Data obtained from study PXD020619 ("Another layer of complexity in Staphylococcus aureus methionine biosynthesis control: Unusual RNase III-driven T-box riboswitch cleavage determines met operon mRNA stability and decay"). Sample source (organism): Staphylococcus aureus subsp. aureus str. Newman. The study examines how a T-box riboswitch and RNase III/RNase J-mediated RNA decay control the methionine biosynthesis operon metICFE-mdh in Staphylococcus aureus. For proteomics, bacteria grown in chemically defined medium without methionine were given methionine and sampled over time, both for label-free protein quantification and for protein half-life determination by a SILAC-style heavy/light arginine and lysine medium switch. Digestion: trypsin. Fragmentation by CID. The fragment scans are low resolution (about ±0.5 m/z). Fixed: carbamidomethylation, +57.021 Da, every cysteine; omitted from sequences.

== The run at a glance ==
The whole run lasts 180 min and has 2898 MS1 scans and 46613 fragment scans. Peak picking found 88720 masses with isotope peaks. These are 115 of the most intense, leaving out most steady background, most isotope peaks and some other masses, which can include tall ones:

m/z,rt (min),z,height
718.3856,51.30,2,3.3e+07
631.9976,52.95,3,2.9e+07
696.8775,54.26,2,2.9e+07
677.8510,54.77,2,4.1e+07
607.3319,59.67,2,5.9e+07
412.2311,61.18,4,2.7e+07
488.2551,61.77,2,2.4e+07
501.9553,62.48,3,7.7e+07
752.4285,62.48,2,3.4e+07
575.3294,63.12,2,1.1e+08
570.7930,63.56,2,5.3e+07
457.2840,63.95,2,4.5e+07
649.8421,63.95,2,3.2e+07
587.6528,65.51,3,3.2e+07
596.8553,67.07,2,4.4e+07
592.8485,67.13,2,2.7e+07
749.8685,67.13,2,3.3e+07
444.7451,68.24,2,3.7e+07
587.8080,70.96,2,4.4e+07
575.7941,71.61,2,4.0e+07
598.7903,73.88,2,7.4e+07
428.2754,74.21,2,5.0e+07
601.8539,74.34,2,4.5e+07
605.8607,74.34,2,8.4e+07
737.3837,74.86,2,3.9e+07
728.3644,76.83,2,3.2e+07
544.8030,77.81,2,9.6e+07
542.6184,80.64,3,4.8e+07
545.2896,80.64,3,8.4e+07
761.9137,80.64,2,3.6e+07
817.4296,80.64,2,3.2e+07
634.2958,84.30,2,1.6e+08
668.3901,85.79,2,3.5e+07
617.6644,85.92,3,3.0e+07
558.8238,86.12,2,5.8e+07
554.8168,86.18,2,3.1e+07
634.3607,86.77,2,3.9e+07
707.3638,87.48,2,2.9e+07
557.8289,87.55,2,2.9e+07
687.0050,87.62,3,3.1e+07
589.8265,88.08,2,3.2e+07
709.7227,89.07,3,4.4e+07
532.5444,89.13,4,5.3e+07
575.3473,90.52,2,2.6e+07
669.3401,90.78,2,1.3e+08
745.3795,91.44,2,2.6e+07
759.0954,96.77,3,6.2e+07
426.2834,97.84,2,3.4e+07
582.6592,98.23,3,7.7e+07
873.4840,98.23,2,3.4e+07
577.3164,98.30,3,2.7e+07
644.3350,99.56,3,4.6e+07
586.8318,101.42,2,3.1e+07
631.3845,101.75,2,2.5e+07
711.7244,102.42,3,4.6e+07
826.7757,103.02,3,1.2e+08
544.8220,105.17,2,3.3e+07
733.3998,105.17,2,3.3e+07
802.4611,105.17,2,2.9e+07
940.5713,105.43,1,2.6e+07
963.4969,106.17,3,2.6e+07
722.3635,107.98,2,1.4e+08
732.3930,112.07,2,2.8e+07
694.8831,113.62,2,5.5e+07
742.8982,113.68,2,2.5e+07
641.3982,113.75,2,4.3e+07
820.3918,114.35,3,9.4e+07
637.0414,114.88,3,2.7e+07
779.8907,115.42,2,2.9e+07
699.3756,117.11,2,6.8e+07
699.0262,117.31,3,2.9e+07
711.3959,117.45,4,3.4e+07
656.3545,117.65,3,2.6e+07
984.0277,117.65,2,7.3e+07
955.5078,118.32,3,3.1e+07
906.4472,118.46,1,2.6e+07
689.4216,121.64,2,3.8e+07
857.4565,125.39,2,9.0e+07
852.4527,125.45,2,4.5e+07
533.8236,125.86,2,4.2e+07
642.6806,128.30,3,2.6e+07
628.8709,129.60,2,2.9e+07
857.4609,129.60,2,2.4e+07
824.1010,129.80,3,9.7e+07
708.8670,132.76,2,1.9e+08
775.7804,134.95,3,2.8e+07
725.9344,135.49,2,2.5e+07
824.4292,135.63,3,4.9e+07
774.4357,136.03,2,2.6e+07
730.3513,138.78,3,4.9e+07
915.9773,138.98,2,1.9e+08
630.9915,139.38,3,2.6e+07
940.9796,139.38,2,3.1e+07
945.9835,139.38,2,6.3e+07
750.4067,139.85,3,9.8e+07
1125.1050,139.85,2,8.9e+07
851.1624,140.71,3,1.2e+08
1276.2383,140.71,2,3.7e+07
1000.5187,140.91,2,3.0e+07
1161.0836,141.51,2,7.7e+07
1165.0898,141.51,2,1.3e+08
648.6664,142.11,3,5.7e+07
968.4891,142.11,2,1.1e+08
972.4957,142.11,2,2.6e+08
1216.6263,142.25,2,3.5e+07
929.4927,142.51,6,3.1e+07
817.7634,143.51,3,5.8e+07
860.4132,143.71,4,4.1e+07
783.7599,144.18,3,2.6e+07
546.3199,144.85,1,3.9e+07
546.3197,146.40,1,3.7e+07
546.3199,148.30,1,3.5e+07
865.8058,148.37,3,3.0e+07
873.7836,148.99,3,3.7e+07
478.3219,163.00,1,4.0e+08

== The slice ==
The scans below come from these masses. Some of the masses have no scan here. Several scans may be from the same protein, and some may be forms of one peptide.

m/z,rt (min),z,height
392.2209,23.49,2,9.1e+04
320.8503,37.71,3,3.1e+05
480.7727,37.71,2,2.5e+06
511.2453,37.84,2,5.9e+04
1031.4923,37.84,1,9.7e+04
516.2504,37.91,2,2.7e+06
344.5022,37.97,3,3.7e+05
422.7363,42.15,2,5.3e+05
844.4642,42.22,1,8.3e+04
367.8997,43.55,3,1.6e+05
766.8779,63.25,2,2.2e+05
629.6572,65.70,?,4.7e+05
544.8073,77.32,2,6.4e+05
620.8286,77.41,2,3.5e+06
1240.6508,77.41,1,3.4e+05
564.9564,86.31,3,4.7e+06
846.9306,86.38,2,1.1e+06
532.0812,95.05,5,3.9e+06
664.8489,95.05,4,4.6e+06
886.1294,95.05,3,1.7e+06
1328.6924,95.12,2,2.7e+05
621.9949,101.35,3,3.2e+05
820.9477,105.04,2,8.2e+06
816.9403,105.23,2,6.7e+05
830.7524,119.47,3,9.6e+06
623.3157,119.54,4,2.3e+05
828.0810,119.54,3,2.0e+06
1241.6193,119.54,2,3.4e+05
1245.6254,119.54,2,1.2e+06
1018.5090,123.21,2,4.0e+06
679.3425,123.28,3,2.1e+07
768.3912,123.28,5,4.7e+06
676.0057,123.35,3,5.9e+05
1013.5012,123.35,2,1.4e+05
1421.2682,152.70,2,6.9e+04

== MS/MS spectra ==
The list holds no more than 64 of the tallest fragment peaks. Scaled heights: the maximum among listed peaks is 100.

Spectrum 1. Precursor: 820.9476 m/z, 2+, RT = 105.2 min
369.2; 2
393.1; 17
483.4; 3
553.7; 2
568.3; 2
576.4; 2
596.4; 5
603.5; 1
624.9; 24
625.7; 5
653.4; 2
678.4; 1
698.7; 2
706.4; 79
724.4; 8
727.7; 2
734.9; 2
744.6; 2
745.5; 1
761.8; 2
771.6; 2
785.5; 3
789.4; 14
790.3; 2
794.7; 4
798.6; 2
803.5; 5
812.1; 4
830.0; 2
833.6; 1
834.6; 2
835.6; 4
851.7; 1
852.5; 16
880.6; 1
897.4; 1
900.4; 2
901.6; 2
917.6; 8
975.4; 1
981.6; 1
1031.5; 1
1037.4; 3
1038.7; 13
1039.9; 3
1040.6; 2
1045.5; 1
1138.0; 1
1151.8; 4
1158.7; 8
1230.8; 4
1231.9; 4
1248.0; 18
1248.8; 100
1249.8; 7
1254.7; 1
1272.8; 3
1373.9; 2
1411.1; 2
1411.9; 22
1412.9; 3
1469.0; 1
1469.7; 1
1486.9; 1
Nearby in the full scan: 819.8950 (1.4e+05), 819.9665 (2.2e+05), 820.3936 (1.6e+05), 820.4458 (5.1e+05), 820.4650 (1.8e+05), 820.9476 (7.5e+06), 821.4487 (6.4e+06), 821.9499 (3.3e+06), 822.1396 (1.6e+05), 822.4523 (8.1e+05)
Marked peaks:
y3 369.2
y4 483.4
y5 596.4
y6 724.4
y7 852.5
y8 1038.7
y9 1151.8
y9^2+ 576.4
y10 1248.8
y10^2+ 624.9
y11 1411.9
y11^2+ 706.4
b3 393.1
b6 789.4
b7 917.6
b9 1158.7
b10 1272.8
y7-NH3 835.6
y10-H2O 1230.8
precursor-H2O^2+ 812.1
b6 isotope 790.3
y10 isotope 1249.8
y11 isotope 1412.9
Proposed sequence: TQYPLWQQLNTLK[Label:13C(6)15N(2)]
Assignment confidence: confident, 99%
Alternatives: none close
From: Uncharacterized protein (NWMN_0347, A0A0H3K6W6)

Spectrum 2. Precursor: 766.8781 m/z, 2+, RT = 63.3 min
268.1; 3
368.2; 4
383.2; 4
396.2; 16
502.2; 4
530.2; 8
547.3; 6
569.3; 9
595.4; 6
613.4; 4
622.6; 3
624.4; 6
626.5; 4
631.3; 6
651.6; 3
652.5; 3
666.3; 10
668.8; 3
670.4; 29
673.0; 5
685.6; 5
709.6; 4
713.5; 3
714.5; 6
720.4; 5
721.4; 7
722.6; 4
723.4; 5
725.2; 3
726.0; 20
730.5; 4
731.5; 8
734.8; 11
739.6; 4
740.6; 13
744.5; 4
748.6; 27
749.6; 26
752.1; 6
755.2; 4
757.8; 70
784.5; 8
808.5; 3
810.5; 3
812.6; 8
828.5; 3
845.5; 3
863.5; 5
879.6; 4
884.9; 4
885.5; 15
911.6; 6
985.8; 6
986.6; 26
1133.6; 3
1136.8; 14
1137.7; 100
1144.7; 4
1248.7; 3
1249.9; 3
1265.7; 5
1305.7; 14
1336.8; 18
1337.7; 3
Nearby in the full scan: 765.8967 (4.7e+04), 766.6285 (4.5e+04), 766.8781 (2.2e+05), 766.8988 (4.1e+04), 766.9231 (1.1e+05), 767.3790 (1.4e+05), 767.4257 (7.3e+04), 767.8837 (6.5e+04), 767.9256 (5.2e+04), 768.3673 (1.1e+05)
Marked peaks:
y6 670.4
y7 784.5
y8 885.5
y9 986.6
y10 1133.6
y12 1305.7
b5 547.3
b8 863.5
b4-NH3 383.2
b5-NH3 530.2
b6-NH3 631.3
b7-H2O 731.5
b8-H2O 845.5
a7 721.4
precursor-H2O^2+ 757.8
Proposed sequence: QVDGFTTNPSLM[Oxidation]AK[Label:13C(6)15N(2)]
Assignment confidence: confident, 99%
Alternatives: none close
From: Transaldolase (NWMN_1672, A0A0H3K955)

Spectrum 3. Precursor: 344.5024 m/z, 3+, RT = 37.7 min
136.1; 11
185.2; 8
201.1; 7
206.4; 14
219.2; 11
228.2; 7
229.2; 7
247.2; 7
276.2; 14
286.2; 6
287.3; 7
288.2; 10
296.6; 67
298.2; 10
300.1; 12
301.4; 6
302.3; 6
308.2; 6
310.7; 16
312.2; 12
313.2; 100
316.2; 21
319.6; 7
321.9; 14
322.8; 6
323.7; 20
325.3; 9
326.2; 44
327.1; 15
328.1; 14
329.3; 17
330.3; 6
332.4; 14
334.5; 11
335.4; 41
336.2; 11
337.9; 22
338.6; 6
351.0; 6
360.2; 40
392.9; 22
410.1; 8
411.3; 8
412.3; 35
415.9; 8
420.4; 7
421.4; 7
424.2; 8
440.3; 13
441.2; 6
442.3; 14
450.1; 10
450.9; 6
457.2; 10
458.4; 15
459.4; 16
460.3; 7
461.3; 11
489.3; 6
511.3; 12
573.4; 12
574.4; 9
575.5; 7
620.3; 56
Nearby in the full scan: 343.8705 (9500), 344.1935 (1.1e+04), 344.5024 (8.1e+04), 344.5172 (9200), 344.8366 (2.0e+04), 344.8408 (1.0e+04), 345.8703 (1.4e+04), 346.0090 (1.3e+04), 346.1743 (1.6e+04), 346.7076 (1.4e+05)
Marked peaks:
y1 185.2
y2 313.2
y3 412.3
y4^2+ 288.2
b4 457.2
b4^2+ 229.2
b5 620.3
b5^2+ 310.7
b6^2+ 360.2
b7^2+ 424.2
imm(Y) 136.1
Proposed sequence: DHGFYVQR[Label:13C(6)15N(4)]
Assignment confidence: fairly confident, 95%
Alternatives: none close
From: Uncharacterized protein (NWMN_0347, A0A0H3K6W6)

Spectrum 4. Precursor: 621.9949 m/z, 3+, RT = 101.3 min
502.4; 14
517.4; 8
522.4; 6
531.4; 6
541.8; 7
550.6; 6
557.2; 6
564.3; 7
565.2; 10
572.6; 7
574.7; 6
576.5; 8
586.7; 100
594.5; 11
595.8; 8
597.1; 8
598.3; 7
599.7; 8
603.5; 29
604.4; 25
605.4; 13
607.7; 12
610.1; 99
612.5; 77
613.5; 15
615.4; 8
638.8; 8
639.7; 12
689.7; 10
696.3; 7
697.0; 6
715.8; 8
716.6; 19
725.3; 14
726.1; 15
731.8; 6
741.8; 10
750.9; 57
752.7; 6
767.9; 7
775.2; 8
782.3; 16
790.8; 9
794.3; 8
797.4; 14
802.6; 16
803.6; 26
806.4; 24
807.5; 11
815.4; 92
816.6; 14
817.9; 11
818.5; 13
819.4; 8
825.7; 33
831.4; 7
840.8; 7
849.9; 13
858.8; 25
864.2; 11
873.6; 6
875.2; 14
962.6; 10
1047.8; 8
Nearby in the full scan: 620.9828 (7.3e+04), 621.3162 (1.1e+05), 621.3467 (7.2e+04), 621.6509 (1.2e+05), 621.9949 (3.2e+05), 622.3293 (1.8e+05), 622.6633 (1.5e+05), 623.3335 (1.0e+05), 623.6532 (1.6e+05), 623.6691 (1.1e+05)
Marked peaks:
y4 502.4
y5 615.4
y6 716.6
y7 803.6
y13^2+ 750.9
b8 962.6
b9^2+ 531.4
y14^2+ or b7-H2O 815.4
Proposed sequence: FSEFEK[Label:13C(6)15N(2)]GEVSTLFTVK[Label:13C(6)15N(2)]
Assignment confidence: confident, 99%
Alternatives: none close
From: Uncharacterized protein (NWMN_0347, A0A0H3K6W6)

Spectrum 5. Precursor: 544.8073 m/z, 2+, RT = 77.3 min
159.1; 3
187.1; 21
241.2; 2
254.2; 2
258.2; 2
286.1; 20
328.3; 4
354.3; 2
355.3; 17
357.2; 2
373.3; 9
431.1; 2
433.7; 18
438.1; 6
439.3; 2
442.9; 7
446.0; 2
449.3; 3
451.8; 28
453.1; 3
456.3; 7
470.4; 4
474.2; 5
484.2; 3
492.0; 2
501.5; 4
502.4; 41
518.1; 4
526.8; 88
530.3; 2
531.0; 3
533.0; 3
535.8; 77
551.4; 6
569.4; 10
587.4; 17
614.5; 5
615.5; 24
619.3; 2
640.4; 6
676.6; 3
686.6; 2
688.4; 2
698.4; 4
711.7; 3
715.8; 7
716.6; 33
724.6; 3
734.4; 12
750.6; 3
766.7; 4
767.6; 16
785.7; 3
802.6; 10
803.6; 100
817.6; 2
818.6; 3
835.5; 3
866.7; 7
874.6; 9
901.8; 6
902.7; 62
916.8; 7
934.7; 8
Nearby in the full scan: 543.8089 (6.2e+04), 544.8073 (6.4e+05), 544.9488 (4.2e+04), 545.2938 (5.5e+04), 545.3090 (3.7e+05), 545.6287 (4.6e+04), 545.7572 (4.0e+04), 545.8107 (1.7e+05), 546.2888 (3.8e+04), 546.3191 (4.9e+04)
Compared with scan 4, this peptide measures about 775.36 Da lighter. Recurring here: scan 4's y4, y5, y6 and y7. Moved by the same mass: that scan's b8 to 187.1 (b2 here).
Marked peaks:
y4 502.4
y5 615.5
y6 716.6
y7 803.6
y8 902.7
y8^2+ 451.8
b2 187.1
b3 286.1
b4 373.3
b6 587.4
b7 734.4
b8 835.5
b9 934.7
y6-H2O 698.4
b5-H2O 456.3
b6-H2O 569.4
b8-H2O 817.6
a2 159.1
a3 258.2
y3 or b4-H2O 355.3
precursor-H2O^2+ 535.8
Proposed sequence: GEVSTLFTVK[Label:13C(6)15N(2)]
Assignment confidence: confident, 99%
Alternatives: none close
From: Uncharacterized protein (NWMN_0347, A0A0H3K6W6)

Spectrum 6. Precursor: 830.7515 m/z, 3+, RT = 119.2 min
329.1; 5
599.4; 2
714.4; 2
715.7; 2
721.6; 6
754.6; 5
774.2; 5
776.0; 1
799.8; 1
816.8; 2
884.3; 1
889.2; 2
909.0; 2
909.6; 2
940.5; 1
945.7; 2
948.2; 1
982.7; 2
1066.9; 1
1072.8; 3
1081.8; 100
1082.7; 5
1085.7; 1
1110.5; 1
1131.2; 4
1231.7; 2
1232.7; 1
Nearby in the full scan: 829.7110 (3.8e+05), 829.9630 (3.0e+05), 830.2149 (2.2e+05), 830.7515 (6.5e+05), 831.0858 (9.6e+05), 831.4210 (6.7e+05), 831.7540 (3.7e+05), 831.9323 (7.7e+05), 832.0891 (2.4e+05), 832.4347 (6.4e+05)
Marked peaks:
y14^2+ 816.8
y16^2+ 909.0
y19^2+ 1081.8
y19^3+ 721.6
y20^2+ 1131.2
y20^3+ 754.6
b3 329.1
b16^2+ 889.2
y19-H2O^2+ 1072.8
Proposed sequence: NDVPTFAICHGPQILIDTDDLK[Label:13C(6)15N(2)]
Assignment confidence: fairly confident, 90%
Alternatives: none close
From: Uncharacterized protein SAV1875 (SAV1875, P0A0K0)

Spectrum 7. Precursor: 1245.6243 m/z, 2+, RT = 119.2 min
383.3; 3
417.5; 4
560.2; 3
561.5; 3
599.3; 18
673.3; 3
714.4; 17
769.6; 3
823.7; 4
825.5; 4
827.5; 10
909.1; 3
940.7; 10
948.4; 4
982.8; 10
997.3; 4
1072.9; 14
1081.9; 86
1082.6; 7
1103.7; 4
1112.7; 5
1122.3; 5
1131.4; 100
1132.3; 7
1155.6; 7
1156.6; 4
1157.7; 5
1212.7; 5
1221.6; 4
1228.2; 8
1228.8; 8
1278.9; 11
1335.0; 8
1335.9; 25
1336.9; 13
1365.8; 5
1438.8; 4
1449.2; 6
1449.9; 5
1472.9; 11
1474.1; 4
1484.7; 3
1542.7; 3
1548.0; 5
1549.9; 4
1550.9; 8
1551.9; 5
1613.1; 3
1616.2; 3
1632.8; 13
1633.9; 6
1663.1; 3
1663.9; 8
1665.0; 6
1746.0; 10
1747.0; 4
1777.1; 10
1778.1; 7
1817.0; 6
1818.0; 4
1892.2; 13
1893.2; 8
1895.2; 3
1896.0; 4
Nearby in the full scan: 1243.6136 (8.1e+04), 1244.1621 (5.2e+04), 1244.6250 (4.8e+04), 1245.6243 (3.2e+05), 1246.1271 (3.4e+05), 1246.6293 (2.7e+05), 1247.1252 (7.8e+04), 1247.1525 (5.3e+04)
The same neutral mass as scan 6, at another charge and at about the same time. Recurring here: that scan's y16^2+, y19^2+ and y20^2+.
Marked peaks:
y3 383.3
y5 599.3
y6 714.4
y7 827.5
y8 940.7
y11 1278.9
y12 1335.9
y13 1472.9
y14 1632.8
y15 1746.0
y16 1817.0
y16^2+ 909.1
y17^2+ 982.8
y19^2+ 1081.9
y20^2+ 1131.4
b10 1155.6
b11 1212.7
b14 1550.9
b15 1663.9
b16 1777.1
b17 1892.2
y19-H2O^2+ 1072.9
b10 isotope 1156.6
y12 isotope 1336.9
y13 isotope 1474.1
b14 isotope 1551.9
y14 isotope 1633.9
b15 isotope 1665.0
y15 isotope 1747.0
b16 isotope 1778.1
y16 isotope 1818.0
b17 isotope 1893.2
Proposed sequence: NDVPTFAICHGPQILIDTDDLK[Label:13C(6)15N(2)]
Assignment confidence: confident, 99%
Alternatives: none close
From: Uncharacterized protein SAV1875 (SAV1875, P0A0K0)

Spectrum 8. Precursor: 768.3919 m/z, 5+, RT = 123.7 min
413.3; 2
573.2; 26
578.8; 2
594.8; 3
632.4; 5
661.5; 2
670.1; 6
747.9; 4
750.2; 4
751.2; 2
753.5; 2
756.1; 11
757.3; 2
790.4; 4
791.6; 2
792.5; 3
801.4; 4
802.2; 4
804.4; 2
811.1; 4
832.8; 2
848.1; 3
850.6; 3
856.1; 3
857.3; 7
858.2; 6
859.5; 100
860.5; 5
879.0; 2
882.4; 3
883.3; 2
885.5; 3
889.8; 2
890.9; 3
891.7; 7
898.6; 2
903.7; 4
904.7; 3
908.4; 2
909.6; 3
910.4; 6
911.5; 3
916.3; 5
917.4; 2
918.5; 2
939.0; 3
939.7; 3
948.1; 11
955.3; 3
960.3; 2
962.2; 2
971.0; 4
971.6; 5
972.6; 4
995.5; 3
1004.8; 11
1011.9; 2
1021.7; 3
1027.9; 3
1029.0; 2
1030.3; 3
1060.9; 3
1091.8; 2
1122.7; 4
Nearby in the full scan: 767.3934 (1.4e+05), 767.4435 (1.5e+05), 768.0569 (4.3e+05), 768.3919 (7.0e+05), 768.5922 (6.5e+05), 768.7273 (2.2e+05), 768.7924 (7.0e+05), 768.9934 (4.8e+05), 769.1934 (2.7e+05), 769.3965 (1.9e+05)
Marked peaks:
y16^2+ 859.5
b18^2+ 948.1
b19^2+ 1004.8
Proposed sequence: VTVDVGIAEAK[Label:13C(6)15N(2)]PEDYDALLIPGGFSPDHLR[Label:13C(6)15N(4)]GDTEGR[Label:13C(6)15N(4)]
Assignment confidence: fairly confident, 90%
Alternatives: none close
From: Uncharacterized protein SAV1875 (SAV1875, P0A0K0)

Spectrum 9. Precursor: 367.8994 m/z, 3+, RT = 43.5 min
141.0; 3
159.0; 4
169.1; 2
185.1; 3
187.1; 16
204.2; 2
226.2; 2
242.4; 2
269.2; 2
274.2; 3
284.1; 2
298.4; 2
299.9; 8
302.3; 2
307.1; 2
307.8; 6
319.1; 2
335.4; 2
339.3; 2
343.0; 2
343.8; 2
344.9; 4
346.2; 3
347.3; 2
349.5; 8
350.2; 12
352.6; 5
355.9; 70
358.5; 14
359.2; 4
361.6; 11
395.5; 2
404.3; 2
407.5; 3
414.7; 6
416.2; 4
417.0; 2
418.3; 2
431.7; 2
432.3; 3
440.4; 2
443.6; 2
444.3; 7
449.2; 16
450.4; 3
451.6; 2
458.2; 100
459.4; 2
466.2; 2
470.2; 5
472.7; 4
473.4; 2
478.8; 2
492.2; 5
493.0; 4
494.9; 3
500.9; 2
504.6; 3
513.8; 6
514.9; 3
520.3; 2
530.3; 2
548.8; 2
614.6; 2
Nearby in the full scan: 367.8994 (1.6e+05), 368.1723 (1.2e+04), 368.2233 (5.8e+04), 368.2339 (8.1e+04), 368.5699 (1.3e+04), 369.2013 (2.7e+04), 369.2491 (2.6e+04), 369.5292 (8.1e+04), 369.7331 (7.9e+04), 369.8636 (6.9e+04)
Marked peaks: no ion series assigned
Proposed sequence: not identified

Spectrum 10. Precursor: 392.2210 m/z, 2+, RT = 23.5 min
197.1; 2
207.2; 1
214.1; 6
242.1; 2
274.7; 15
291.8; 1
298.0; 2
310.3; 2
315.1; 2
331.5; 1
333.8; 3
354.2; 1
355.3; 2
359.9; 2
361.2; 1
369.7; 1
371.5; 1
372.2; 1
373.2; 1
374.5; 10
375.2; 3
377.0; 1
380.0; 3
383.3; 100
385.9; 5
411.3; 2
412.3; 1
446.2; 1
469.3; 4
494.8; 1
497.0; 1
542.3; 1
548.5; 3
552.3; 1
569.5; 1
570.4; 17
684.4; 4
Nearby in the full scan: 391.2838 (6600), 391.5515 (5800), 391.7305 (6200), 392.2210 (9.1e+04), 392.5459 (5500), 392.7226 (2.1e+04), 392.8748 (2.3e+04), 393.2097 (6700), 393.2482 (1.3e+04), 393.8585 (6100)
Marked peaks:
y4 469.3
y5 570.4
y6 684.4
b2 214.1
y6-H2O^2+ 333.8
b3-NH3 298.0
b4-H2O 411.3
precursor-H2O^2+ 383.3
Proposed sequence: VNTNLGR[Label:13C(6)15N(4)]
Assignment confidence: confident, 99%
Alternatives: none close
From: Transaldolase (NWMN_1672, A0A0H3K955)

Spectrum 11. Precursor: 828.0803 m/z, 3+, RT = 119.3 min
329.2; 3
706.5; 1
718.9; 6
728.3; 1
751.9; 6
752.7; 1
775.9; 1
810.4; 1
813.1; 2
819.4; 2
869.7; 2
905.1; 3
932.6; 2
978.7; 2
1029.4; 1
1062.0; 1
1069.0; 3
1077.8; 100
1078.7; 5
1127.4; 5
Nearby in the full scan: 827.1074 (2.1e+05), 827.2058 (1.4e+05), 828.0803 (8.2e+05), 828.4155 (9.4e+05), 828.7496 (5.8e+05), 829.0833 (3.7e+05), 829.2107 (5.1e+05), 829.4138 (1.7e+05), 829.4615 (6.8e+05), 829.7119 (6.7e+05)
Compared with scan 6, the neutral mass is about 8.01 Da lighter. The peaks in common include scan 6's b3. Moved by the same mass, divided by the ion's charge: that scan's y14^2+ to 813.1, y16^2+ to 905.1, y19^2+ to 1077.8, y19^3+ to 718.9, y20^2+ to 1127.4.
Marked peaks:
y7 819.4
y8 932.6
y14^2+ 813.1
y16^2+ 905.1
y19^2+ 1077.8
y19^3+ 718.9
y20^2+ 1127.4
y20^3+ 751.9
b3 329.2
Proposed sequence: NDVPTFAICHGPQILIDTDDLK
Assignment confidence: confident, 99%
Alternatives: none close
From: Uncharacterized protein SAV1875 (SAV1875, P0A0K0)

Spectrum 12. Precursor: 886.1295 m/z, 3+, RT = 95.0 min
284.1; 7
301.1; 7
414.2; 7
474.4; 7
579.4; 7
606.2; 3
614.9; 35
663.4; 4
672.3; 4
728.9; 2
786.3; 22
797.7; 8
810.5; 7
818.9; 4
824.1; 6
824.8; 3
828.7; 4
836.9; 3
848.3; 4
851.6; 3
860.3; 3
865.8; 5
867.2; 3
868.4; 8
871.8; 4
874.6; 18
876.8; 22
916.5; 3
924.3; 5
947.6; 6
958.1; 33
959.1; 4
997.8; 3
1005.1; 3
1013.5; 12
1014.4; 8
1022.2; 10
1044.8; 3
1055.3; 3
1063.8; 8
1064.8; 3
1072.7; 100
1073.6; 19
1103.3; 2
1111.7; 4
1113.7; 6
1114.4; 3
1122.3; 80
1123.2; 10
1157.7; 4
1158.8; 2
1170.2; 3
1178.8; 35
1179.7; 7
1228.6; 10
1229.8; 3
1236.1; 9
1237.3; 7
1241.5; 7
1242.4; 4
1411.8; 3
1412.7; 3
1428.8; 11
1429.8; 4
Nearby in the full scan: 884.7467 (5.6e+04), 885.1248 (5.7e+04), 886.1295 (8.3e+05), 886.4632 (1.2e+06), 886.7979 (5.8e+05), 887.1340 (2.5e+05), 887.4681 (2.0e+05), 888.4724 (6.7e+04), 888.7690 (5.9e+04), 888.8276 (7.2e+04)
Marked peaks:
y5 663.4
y6 810.5
y7 947.6
y7^2+ 474.4
y9 1157.7
y10 1228.6
y10^2+ 614.9
y11^2+ 672.3
y12^2+ 728.9
y13^2+ 797.7
y15^2+ 876.8
y16^2+ 958.1
y17^2+ 1022.2
y18^2+ 1072.7
y19^2+ 1122.3
y20^2+ 1178.8
y20^3+ 786.3
y21^2+ 1236.1
b2 301.1
b3 414.2
b12 1428.8
b17^2+ 997.8
b19^2+ 1111.7
b2-NH3 284.1
y17-H2O^2+ or y17-NH3^2+ 1013.5
y18-H2O^2+ or b9 1063.8
y9 isotope 1158.8
b12 isotope 1429.8
Proposed sequence: WNIVTQYGTHIDAPIHFVENK[Label:13C(6)15N(2)]R[Label:13C(6)15N(4)]
Assignment confidence: confident, 99%
Alternatives: none close
From: Uncharacterized protein (NWMN_0347, A0A0H3K6W6)

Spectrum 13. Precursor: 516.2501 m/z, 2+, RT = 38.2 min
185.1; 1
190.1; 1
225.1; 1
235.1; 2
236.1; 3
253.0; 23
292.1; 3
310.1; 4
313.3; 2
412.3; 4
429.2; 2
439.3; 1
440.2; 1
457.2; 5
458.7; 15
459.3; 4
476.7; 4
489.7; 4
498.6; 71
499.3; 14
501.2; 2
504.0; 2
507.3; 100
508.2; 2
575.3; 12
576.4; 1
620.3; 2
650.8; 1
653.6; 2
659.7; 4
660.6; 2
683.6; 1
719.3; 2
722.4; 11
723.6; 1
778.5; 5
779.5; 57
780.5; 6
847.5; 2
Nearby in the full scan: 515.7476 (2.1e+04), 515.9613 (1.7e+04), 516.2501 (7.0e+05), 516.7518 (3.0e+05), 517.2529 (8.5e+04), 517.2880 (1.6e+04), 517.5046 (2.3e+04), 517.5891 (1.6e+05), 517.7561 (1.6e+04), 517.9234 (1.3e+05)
The same neutral mass as scan 3, in a different charge state. Shared peaks include that scan's b4, b5 and y3.
Marked peaks:
y3 412.3
y4 575.3
y5 722.4
y6 779.5
y7^2+ 458.7
b2 253.0
b3 310.1
b4 457.2
b5 620.3
b6 719.3
b2-H2O 235.1
b2-NH3 236.1
b3-H2O 292.1
precursor-H2O^2+ 507.3
y4 isotope 576.4
y5 isotope 723.6
y6 isotope 780.5
Proposed sequence: DHGFYVQR[Label:13C(6)15N(4)]
Assignment confidence: confident, 99%
Alternatives: none close
From: Uncharacterized protein (NWMN_0347, A0A0H3K6W6)

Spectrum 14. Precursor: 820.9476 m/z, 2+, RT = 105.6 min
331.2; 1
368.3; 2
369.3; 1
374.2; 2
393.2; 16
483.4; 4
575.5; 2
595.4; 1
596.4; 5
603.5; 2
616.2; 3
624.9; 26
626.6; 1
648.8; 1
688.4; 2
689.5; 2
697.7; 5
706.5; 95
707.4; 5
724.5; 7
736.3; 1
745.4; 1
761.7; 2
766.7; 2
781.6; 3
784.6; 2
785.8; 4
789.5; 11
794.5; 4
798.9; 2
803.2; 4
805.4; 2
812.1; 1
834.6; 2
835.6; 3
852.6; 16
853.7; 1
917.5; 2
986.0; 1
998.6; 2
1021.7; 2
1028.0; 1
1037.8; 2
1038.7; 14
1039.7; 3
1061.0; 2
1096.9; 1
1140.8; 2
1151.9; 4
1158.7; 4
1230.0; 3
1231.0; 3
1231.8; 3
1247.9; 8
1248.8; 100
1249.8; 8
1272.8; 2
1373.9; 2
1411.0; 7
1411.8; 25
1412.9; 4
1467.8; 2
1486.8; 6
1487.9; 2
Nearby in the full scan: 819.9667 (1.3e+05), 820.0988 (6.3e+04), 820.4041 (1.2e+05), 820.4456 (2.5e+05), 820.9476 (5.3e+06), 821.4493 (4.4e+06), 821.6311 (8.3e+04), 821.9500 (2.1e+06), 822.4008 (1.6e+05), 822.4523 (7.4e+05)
Same precursor as scan 1 and at about the same time. The peaks in common include scan 1's y6, y7, y8, y9, y10, y10^2+, y11 and y11^2+.
Marked peaks:
y4 483.4
y5 596.4
y6 724.5
y7 852.6
y8 1038.7
y9 1151.9
y10 1248.8
y10^2+ 624.9
y11 1411.8
y11^2+ 706.5
b3 393.2
b5 603.5
b6 789.5
b7 917.5
b9 1158.7
b10 1272.8
b12 1486.8
y7-H2O 834.6
y7-NH3 835.6
a5 575.5
y7 isotope 853.7
y8 isotope 1039.7
y10 isotope 1249.8
y11 isotope 1412.9
b12 isotope 1487.9
Proposed sequence: TQYPLWQQLNTLK[Label:13C(6)15N(2)]
Assignment confidence: confident, 99%
Alternatives: none close
From: Uncharacterized protein (NWMN_0347, A0A0H3K6W6)

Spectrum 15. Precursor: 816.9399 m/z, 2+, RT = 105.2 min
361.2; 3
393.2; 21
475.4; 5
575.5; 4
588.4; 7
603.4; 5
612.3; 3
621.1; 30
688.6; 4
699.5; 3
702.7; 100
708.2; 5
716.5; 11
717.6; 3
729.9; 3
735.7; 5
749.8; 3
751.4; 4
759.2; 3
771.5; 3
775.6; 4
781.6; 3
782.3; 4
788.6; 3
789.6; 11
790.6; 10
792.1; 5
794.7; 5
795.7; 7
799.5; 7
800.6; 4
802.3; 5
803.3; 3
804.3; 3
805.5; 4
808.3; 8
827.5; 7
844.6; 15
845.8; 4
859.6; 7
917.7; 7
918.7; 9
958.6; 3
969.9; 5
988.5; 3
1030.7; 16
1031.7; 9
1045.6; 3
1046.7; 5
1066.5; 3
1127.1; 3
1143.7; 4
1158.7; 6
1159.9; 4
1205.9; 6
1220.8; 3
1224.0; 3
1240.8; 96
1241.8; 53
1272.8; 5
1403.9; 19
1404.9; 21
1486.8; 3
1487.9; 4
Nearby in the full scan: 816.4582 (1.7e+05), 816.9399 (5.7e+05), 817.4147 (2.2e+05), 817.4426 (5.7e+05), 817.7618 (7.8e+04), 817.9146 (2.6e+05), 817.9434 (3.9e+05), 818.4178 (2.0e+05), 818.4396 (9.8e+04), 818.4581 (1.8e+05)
Compared with scan 1, the neutral mass is about 8.02 Da lighter. Recurring here: that scan's b3, b6, b9 and b10. Moved by the same mass: that scan's y3 to 361.2, y4 to 475.4, y5 to 588.4, y6 to 716.5, y7 to 844.6.
Marked peaks:
y3 361.2
y4 475.4
y5 588.4
y6 716.5
y7 844.6
y8 1030.7
y9 1143.7
y10 1240.8
y10^2+ 621.1
y11 1403.9
y11^2+ 702.7
b3 393.2
b5 603.4
b6 789.6
b8 1045.6
b9 1158.7
b10 1272.8
b12 1486.8
y6-NH3 699.5
y7-NH3 827.5
b6-H2O 771.5
a5 575.5
y6 isotope 717.6
y7 isotope 845.8
y8 isotope 1031.7
b9 isotope 1159.9
y10 isotope 1241.8
y11 isotope 1404.9
b12 isotope 1487.9
Proposed sequence: TQYPLWQQLNTLK
Assignment confidence: confident, 99%
Alternatives: none close
From: Uncharacterized protein (NWMN_0347, A0A0H3K6W6)

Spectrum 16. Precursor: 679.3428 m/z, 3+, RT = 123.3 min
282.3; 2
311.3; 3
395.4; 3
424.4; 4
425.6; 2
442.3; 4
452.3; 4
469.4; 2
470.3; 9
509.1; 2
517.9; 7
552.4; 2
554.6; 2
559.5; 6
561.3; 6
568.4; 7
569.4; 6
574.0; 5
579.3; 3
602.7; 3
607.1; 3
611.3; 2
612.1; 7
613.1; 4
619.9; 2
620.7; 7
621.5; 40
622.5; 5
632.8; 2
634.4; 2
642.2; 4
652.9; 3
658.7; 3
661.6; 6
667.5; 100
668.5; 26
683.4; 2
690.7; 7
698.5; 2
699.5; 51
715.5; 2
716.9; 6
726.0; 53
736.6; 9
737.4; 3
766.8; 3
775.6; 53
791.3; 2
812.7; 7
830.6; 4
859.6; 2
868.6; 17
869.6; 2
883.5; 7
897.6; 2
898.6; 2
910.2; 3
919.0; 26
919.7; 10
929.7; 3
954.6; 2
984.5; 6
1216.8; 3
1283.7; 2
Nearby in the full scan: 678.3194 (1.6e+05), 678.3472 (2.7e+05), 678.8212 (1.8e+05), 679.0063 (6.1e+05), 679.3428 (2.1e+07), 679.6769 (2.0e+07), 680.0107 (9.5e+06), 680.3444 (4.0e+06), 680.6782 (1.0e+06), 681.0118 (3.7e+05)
Marked peaks:
y2 282.3
y3 395.4
y5 621.5
y5^2+ 311.3
y6 736.6
y7 883.5
y7^2+ 442.3
y8 984.5
y9^2+ 561.3
y10^2+ 612.1
y12^2+ 726.0
y13^2+ 775.6
y14^2+ 868.6
y15^2+ 919.0
b4-NH3 470.3
b12-H2O^2+ 699.5
y5 isotope 622.5
Proposed sequence: QATWVDLTHTFDPEIPR[Label:13C(6)15N(4)]
Assignment confidence: confident, 99%
Alternatives: none close
From: Uncharacterized protein (NWMN_0347, A0A0H3K6W6)

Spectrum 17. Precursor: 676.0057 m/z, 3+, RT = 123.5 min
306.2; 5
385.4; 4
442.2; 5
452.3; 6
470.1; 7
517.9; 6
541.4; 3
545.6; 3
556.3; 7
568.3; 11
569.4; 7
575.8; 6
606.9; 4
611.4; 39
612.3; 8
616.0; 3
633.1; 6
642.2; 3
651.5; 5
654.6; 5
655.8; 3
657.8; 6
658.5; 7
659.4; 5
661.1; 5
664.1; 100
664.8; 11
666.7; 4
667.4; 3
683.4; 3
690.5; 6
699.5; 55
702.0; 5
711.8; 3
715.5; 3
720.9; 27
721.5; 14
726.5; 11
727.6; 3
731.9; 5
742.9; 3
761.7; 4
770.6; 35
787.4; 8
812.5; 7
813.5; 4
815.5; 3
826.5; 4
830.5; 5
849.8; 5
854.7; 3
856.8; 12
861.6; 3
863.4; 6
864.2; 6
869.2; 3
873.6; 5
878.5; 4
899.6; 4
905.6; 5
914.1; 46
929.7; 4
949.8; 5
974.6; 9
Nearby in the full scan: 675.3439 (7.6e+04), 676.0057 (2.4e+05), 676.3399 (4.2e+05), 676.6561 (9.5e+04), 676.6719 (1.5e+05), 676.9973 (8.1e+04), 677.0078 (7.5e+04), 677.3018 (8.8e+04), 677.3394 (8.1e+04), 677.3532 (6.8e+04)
Relative to scan 16, this peptide measures about 10.01 Da lighter. Moved by the same mass: scan 16's y3 to 385.4, y5 to 611.4, y6 to 726.5, y7 to 873.6, y8 to 974.6.
Marked peaks:
y3 385.4
y5 611.4
y6 726.5
y7 873.6
y8 974.6
y12^2+ 720.9
y13^2+ 770.6
y15^2+ 914.1
b12-H2O^2+ 699.5
b5-H2O or b10-H2O^2+ 568.3
y5 isotope 612.3
y6 isotope 727.6
Proposed sequence: QATWVDLTHTFDPEIPR
Assignment confidence: confident, 99%
Alternatives: none close
From: Uncharacterized protein (NWMN_0347, A0A0H3K6W6)

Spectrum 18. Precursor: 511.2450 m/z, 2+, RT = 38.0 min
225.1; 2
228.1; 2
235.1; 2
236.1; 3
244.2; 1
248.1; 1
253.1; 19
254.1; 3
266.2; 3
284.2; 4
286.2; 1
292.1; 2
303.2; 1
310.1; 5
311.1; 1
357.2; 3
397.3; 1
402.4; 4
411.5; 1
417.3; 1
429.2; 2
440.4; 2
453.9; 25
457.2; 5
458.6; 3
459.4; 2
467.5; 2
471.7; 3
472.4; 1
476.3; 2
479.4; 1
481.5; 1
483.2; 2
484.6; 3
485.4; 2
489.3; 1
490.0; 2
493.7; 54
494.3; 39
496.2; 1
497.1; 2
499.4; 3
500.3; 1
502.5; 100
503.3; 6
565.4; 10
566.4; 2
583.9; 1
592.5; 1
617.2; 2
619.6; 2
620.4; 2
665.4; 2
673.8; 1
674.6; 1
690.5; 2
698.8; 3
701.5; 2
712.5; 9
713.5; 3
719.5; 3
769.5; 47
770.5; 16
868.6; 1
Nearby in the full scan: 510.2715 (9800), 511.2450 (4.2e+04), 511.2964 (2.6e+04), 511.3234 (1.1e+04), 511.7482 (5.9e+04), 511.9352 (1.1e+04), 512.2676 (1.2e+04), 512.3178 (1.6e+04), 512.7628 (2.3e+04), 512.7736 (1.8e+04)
Relative to scan 3, the neutral mass is about 10.01 Da lighter. Recurring here: scan 3's b4 and b5. Shifted by that mass: that scan's y3 to 402.4.
Marked peaks:
y3 402.4
y4 565.4
y5 712.5
y6 769.5
y7^2+ 453.9
b2 253.1
b3 310.1
b4 457.2
b5 620.4
b6 719.5
b2-H2O 235.1
b3-H2O 292.1
a4 429.2
precursor-H2O^2+ 502.5
y4 isotope 566.4
y5 isotope 713.5
y6 isotope 770.5
Proposed sequence: DHGFYVQR
Assignment confidence: confident, 99%
Alternatives: none close
From: Uncharacterized protein (NWMN_0347, A0A0H3K6W6)

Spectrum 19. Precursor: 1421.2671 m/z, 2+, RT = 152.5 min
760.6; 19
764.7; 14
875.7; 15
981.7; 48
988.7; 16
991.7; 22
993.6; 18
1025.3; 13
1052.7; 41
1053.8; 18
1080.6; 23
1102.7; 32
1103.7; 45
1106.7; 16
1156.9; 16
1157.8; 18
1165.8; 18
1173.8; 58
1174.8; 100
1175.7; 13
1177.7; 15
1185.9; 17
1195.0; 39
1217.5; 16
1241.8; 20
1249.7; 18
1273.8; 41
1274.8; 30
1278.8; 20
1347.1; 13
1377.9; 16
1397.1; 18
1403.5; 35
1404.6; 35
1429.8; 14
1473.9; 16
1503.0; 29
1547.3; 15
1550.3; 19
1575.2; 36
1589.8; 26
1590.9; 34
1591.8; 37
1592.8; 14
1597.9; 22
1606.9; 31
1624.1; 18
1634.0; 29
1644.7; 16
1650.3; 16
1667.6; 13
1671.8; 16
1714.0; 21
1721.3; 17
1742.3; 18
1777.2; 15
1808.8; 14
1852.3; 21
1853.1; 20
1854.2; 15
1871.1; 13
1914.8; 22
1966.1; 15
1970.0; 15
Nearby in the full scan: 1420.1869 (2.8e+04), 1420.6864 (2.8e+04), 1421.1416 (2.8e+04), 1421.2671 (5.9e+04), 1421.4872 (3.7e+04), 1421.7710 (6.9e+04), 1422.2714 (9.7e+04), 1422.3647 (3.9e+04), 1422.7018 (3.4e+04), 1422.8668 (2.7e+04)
Marked peaks:
y8 988.7
y9 1102.7
y10 1173.8
y13 1503.0
y14 1589.8
y6 or b7-H2O 760.6
Proposed sequence: ELVLPLIVLDFSTEVANNNDFIVTR[Label:13C(6)15N(4)]
Assignment confidence: tentative, 40%
Alternatives: anything else (tentative, 60%)
From: Uncharacterized protein (NWMN_0347, A0A0H3K6W6), if the peptide is right

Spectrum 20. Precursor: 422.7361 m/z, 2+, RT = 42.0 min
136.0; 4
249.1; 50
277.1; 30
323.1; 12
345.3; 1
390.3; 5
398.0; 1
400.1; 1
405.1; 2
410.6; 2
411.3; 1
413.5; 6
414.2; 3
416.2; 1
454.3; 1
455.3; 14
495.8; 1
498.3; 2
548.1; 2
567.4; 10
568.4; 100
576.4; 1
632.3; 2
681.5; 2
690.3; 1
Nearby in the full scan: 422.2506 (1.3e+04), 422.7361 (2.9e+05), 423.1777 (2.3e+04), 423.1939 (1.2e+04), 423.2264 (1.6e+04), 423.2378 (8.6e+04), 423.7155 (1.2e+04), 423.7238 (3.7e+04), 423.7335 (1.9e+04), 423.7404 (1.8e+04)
Marked peaks:
y4 455.3
y5 568.4
y6 681.5
b2 277.1
b3 390.3
a2 249.1
Proposed sequence: YILGQDK[Label:13C(6)15N(2)]
Assignment confidence: confident, 99%
Alternatives: none close
From: Uncharacterized protein (NWMN_0347, A0A0H3K6W6)

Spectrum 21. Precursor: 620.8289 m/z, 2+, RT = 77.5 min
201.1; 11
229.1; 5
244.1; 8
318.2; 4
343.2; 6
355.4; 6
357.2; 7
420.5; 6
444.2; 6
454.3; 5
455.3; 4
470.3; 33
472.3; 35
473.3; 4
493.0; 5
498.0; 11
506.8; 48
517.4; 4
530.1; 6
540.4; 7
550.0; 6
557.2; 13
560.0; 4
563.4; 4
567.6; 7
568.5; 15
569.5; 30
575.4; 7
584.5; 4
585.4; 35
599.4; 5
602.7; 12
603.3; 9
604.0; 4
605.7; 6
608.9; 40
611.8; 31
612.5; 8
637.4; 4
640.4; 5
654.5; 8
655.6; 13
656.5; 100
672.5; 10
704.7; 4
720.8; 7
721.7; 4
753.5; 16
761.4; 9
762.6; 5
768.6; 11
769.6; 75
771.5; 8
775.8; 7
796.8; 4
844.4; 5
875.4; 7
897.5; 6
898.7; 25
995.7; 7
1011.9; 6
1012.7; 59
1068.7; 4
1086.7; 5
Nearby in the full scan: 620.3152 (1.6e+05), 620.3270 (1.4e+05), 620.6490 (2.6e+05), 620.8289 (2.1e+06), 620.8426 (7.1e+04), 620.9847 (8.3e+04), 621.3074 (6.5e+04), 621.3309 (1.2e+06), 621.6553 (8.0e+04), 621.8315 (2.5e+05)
Marked peaks:
y3 355.4
y4 470.3
y5 569.5
y6 656.5
y7 769.6
y8 898.7
y9 1012.7
y9^2+ 506.8
y10^2+ 563.4
b2 229.1
b3 343.2
b4 472.3
b5 585.4
b6 672.5
b7 771.5
b10 1086.7
y9-NH3 995.7
y9-H2O^2+ 498.0
b4-H2O 454.3
b6-H2O 654.5
b7-H2O 753.5
b10-H2O 1068.7
a2 201.1
precursor-H2O^2+ 611.8
b4 isotope 473.3
Proposed sequence: DINELSVDTVK[Label:13C(6)15N(2)]
Assignment confidence: confident, 99%
Alternatives: none close
From: Transaldolase (NWMN_1672, A0A0H3K955)

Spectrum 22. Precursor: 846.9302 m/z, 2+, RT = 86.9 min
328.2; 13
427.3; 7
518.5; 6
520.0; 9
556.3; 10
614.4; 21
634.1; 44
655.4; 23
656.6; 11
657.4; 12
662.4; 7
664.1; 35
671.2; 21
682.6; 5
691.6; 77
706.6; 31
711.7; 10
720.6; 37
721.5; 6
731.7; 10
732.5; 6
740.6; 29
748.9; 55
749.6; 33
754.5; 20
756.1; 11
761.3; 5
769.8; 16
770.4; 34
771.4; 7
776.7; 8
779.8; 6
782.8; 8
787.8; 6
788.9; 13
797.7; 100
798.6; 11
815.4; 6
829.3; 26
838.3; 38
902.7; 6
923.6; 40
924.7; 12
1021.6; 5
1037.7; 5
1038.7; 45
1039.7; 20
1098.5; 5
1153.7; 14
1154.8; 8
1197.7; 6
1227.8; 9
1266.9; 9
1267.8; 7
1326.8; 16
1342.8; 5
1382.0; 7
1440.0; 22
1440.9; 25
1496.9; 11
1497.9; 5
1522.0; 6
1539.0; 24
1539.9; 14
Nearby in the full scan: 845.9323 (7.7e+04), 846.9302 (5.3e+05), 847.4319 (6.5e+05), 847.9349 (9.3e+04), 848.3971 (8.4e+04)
Marked peaks:
y5 662.4
y6 776.7
y7 923.6
y8 1038.7
y8^2+ 520.0
y9 1153.7
y10 1266.9
y10^2+ 634.1
y11 1382.0
y11^2+ 691.6
y12 1496.9
y12^2+ 748.9
y13^2+ 797.7
b4 427.3
b6 655.4
b7 770.4
b10 1197.7
b11 1326.8
b11^2+ 664.1
b12 1440.0
b12^2+ 720.6
b13 1539.0
y8-NH3 1021.6
y11-H2O^2+ 682.6
b13-NH3 1522.0
precursor-H2O^2+ 838.3
b7 isotope 771.4
y7 isotope 924.7
y8 isotope 1039.7
y9 isotope 1154.8
y10 isotope 1267.8
y12 isotope 1497.9
b13 isotope 1539.9
Proposed sequence: VPDDLDDFNR[Label:13C(6)15N(4)]EIVK[Label:13C(6)15N(2)]
Assignment confidence: confident, 99%
Alternatives: none close
From: Uncharacterized protein SAV1875 (SAV1875, P0A0K0)

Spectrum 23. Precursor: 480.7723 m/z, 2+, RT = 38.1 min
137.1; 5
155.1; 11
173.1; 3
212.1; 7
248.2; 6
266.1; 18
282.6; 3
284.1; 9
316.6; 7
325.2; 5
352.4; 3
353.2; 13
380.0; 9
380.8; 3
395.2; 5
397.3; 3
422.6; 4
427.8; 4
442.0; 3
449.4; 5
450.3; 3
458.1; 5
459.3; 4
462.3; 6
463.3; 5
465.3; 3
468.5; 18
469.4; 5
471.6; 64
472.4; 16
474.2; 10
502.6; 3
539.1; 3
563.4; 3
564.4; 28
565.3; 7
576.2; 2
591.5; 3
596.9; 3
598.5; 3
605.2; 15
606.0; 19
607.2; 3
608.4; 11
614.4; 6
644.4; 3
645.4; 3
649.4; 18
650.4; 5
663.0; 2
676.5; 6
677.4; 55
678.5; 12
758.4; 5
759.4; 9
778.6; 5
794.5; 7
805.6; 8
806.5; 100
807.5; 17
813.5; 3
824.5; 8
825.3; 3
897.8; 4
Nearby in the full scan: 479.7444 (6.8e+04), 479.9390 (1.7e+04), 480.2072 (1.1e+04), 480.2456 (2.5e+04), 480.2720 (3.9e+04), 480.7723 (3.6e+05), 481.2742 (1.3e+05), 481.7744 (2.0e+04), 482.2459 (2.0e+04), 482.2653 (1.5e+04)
Marked peaks:
y1 155.1
y2 284.1
y3 397.3
y5 608.4
y6 794.5
b2 353.2
b3 450.3
b4 564.4
b5 677.4
b6 806.5
y1-H2O 137.1
y2-H2O 266.1
y5-NH3 591.5
a2 325.2
a5 649.4
precursor-H2O^2+ 471.6
b4 isotope 565.3
b5 isotope 678.5
b6 isotope 807.5
Proposed sequence: R[Label:13C(6)15N(4)]WPNIEK[Label:13C(6)15N(2)]
Assignment confidence: confident, 99%
Alternatives: none close
From: Uncharacterized protein (NWMN_0347, A0A0H3K6W6)

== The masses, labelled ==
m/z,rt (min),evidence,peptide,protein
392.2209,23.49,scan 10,VNTNLGR[Label:13C(6)15N(4)],Transaldolase (A0A0H3K955)
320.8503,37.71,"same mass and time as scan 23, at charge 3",R[Label:13C(6)15N(4)]WPNIEK[Label:13C(6)15N(2)],Uncharacterized protein (A0A0H3K6W6)
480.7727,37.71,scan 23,R[Label:13C(6)15N(4)]WPNIEK[Label:13C(6)15N(2)],Uncharacterized protein (A0A0H3K6W6)
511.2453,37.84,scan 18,DHGFYVQR,Uncharacterized protein (A0A0H3K6W6)
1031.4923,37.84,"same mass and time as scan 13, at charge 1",DHGFYVQR[Label:13C(6)15N(4)],Uncharacterized protein (A0A0H3K6W6)
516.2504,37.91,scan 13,DHGFYVQR[Label:13C(6)15N(4)],Uncharacterized protein (A0A0H3K6W6)
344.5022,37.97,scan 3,DHGFYVQR[Label:13C(6)15N(4)],Uncharacterized protein (A0A0H3K6W6)
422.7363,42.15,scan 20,YILGQDK[Label:13C(6)15N(2)],Uncharacterized protein (A0A0H3K6W6)
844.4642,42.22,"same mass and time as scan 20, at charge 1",YILGQDK[Label:13C(6)15N(2)],Uncharacterized protein (A0A0H3K6W6)
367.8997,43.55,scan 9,unknown,-
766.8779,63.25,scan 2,QVDGFTTNPSLM[Oxidation]AK[Label:13C(6)15N(2)],Transaldolase (A0A0H3K955)
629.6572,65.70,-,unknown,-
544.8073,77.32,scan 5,GEVSTLFTVK[Label:13C(6)15N(2)],Uncharacterized protein (A0A0H3K6W6)
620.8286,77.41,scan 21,DINELSVDTVK[Label:13C(6)15N(2)],Transaldolase (A0A0H3K955)
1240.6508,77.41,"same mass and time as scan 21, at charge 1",DINELSVDTVK[Label:13C(6)15N(2)],Transaldolase (A0A0H3K955)
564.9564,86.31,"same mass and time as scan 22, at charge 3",VPDDLDDFNR[Label:13C(6)15N(4)]EIVK[Label:13C(6)15N(2)],SAV1875
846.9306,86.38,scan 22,VPDDLDDFNR[Label:13C(6)15N(4)]EIVK[Label:13C(6)15N(2)],SAV1875
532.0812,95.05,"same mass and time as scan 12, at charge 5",WNIVTQYGTHIDAPIHFVENK[Label:13C(6)15N(2)]R[Label:13C(6)15N(4)],Uncharacterized protein (A0A0H3K6W6)
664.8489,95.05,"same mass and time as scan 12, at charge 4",WNIVTQYGTHIDAPIHFVENK[Label:13C(6)15N(2)]R[Label:13C(6)15N(4)],Uncharacterized protein (A0A0H3K6W6)
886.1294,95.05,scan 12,WNIVTQYGTHIDAPIHFVENK[Label:13C(6)15N(2)]R[Label:13C(6)15N(4)],Uncharacterized protein (A0A0H3K6W6)
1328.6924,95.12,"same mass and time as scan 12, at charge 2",WNIVTQYGTHIDAPIHFVENK[Label:13C(6)15N(2)]R[Label:13C(6)15N(4)],Uncharacterized protein (A0A0H3K6W6)
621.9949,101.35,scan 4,FSEFEK[Label:13C(6)15N(2)]GEVSTLFTVK[Label:13C(6)15N(2)],Uncharacterized protein (A0A0H3K6W6)
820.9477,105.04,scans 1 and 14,TQYPLWQQLNTLK[Label:13C(6)15N(2)],Uncharacterized protein (A0A0H3K6W6)
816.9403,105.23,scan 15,TQYPLWQQLNTLK,Uncharacterized protein (A0A0H3K6W6)
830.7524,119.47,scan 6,NDVPTFAICHGPQILIDTDDLK[Label:13C(6)15N(2)],SAV1875
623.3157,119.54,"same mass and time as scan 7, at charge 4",NDVPTFAICHGPQILIDTDDLK[Label:13C(6)15N(2)],SAV1875
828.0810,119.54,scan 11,NDVPTFAICHGPQILIDTDDLK,SAV1875
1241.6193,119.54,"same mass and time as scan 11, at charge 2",NDVPTFAICHGPQILIDTDDLK,SAV1875
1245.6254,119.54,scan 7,NDVPTFAICHGPQILIDTDDLK[Label:13C(6)15N(2)],SAV1875
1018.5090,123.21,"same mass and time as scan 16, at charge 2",QATWVDLTHTFDPEIPR[Label:13C(6)15N(4)],Uncharacterized protein (A0A0H3K6W6)
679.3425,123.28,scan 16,QATWVDLTHTFDPEIPR[Label:13C(6)15N(4)],Uncharacterized protein (A0A0H3K6W6)
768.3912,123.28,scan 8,VTVDVGIAEAK[Label:13C(6)15N(2)]PEDYDALLIPGGFSPDHLR[Label:13C(6)15N(4)]GDTEGR[Label:13C(6)15N(4)],SAV1875
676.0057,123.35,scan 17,QATWVDLTHTFDPEIPR,Uncharacterized protein (A0A0H3K6W6)
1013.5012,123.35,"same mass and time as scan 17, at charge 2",QATWVDLTHTFDPEIPR,Uncharacterized protein (A0A0H3K6W6)
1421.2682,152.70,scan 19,ELVLPLIVLDFSTEVANNNDFIVTR[Label:13C(6)15N(4)] (only a guess),"Uncharacterized protein (A0A0H3K6W6), if the peptide is right"

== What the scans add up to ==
- Scans 1, 3, 4, 5, 12, 13, 14, 15, 16, 17, 18, 20 and 23: 8 peptides of Uncharacterized protein (NWMN_0347, A0A0H3K6W6). These scans cover residues 2-77, 138-144 and 200-206 of its 250 residues. Scan 19 may belong here too.
- Scans 2, 10 and 21: 3 peptides of Transaldolase (NWMN_1672, A0A0H3K955). These scans cover residues 26-39 and 206-223 of its 237 residues.
- Scans 6, 7, 8, 11 and 22: 3 peptides of Uncharacterized protein SAV1875 (SAV1875, P0A0K0). These scans cover residues 51-86, 97-118 and 155-168 of its 171 residues.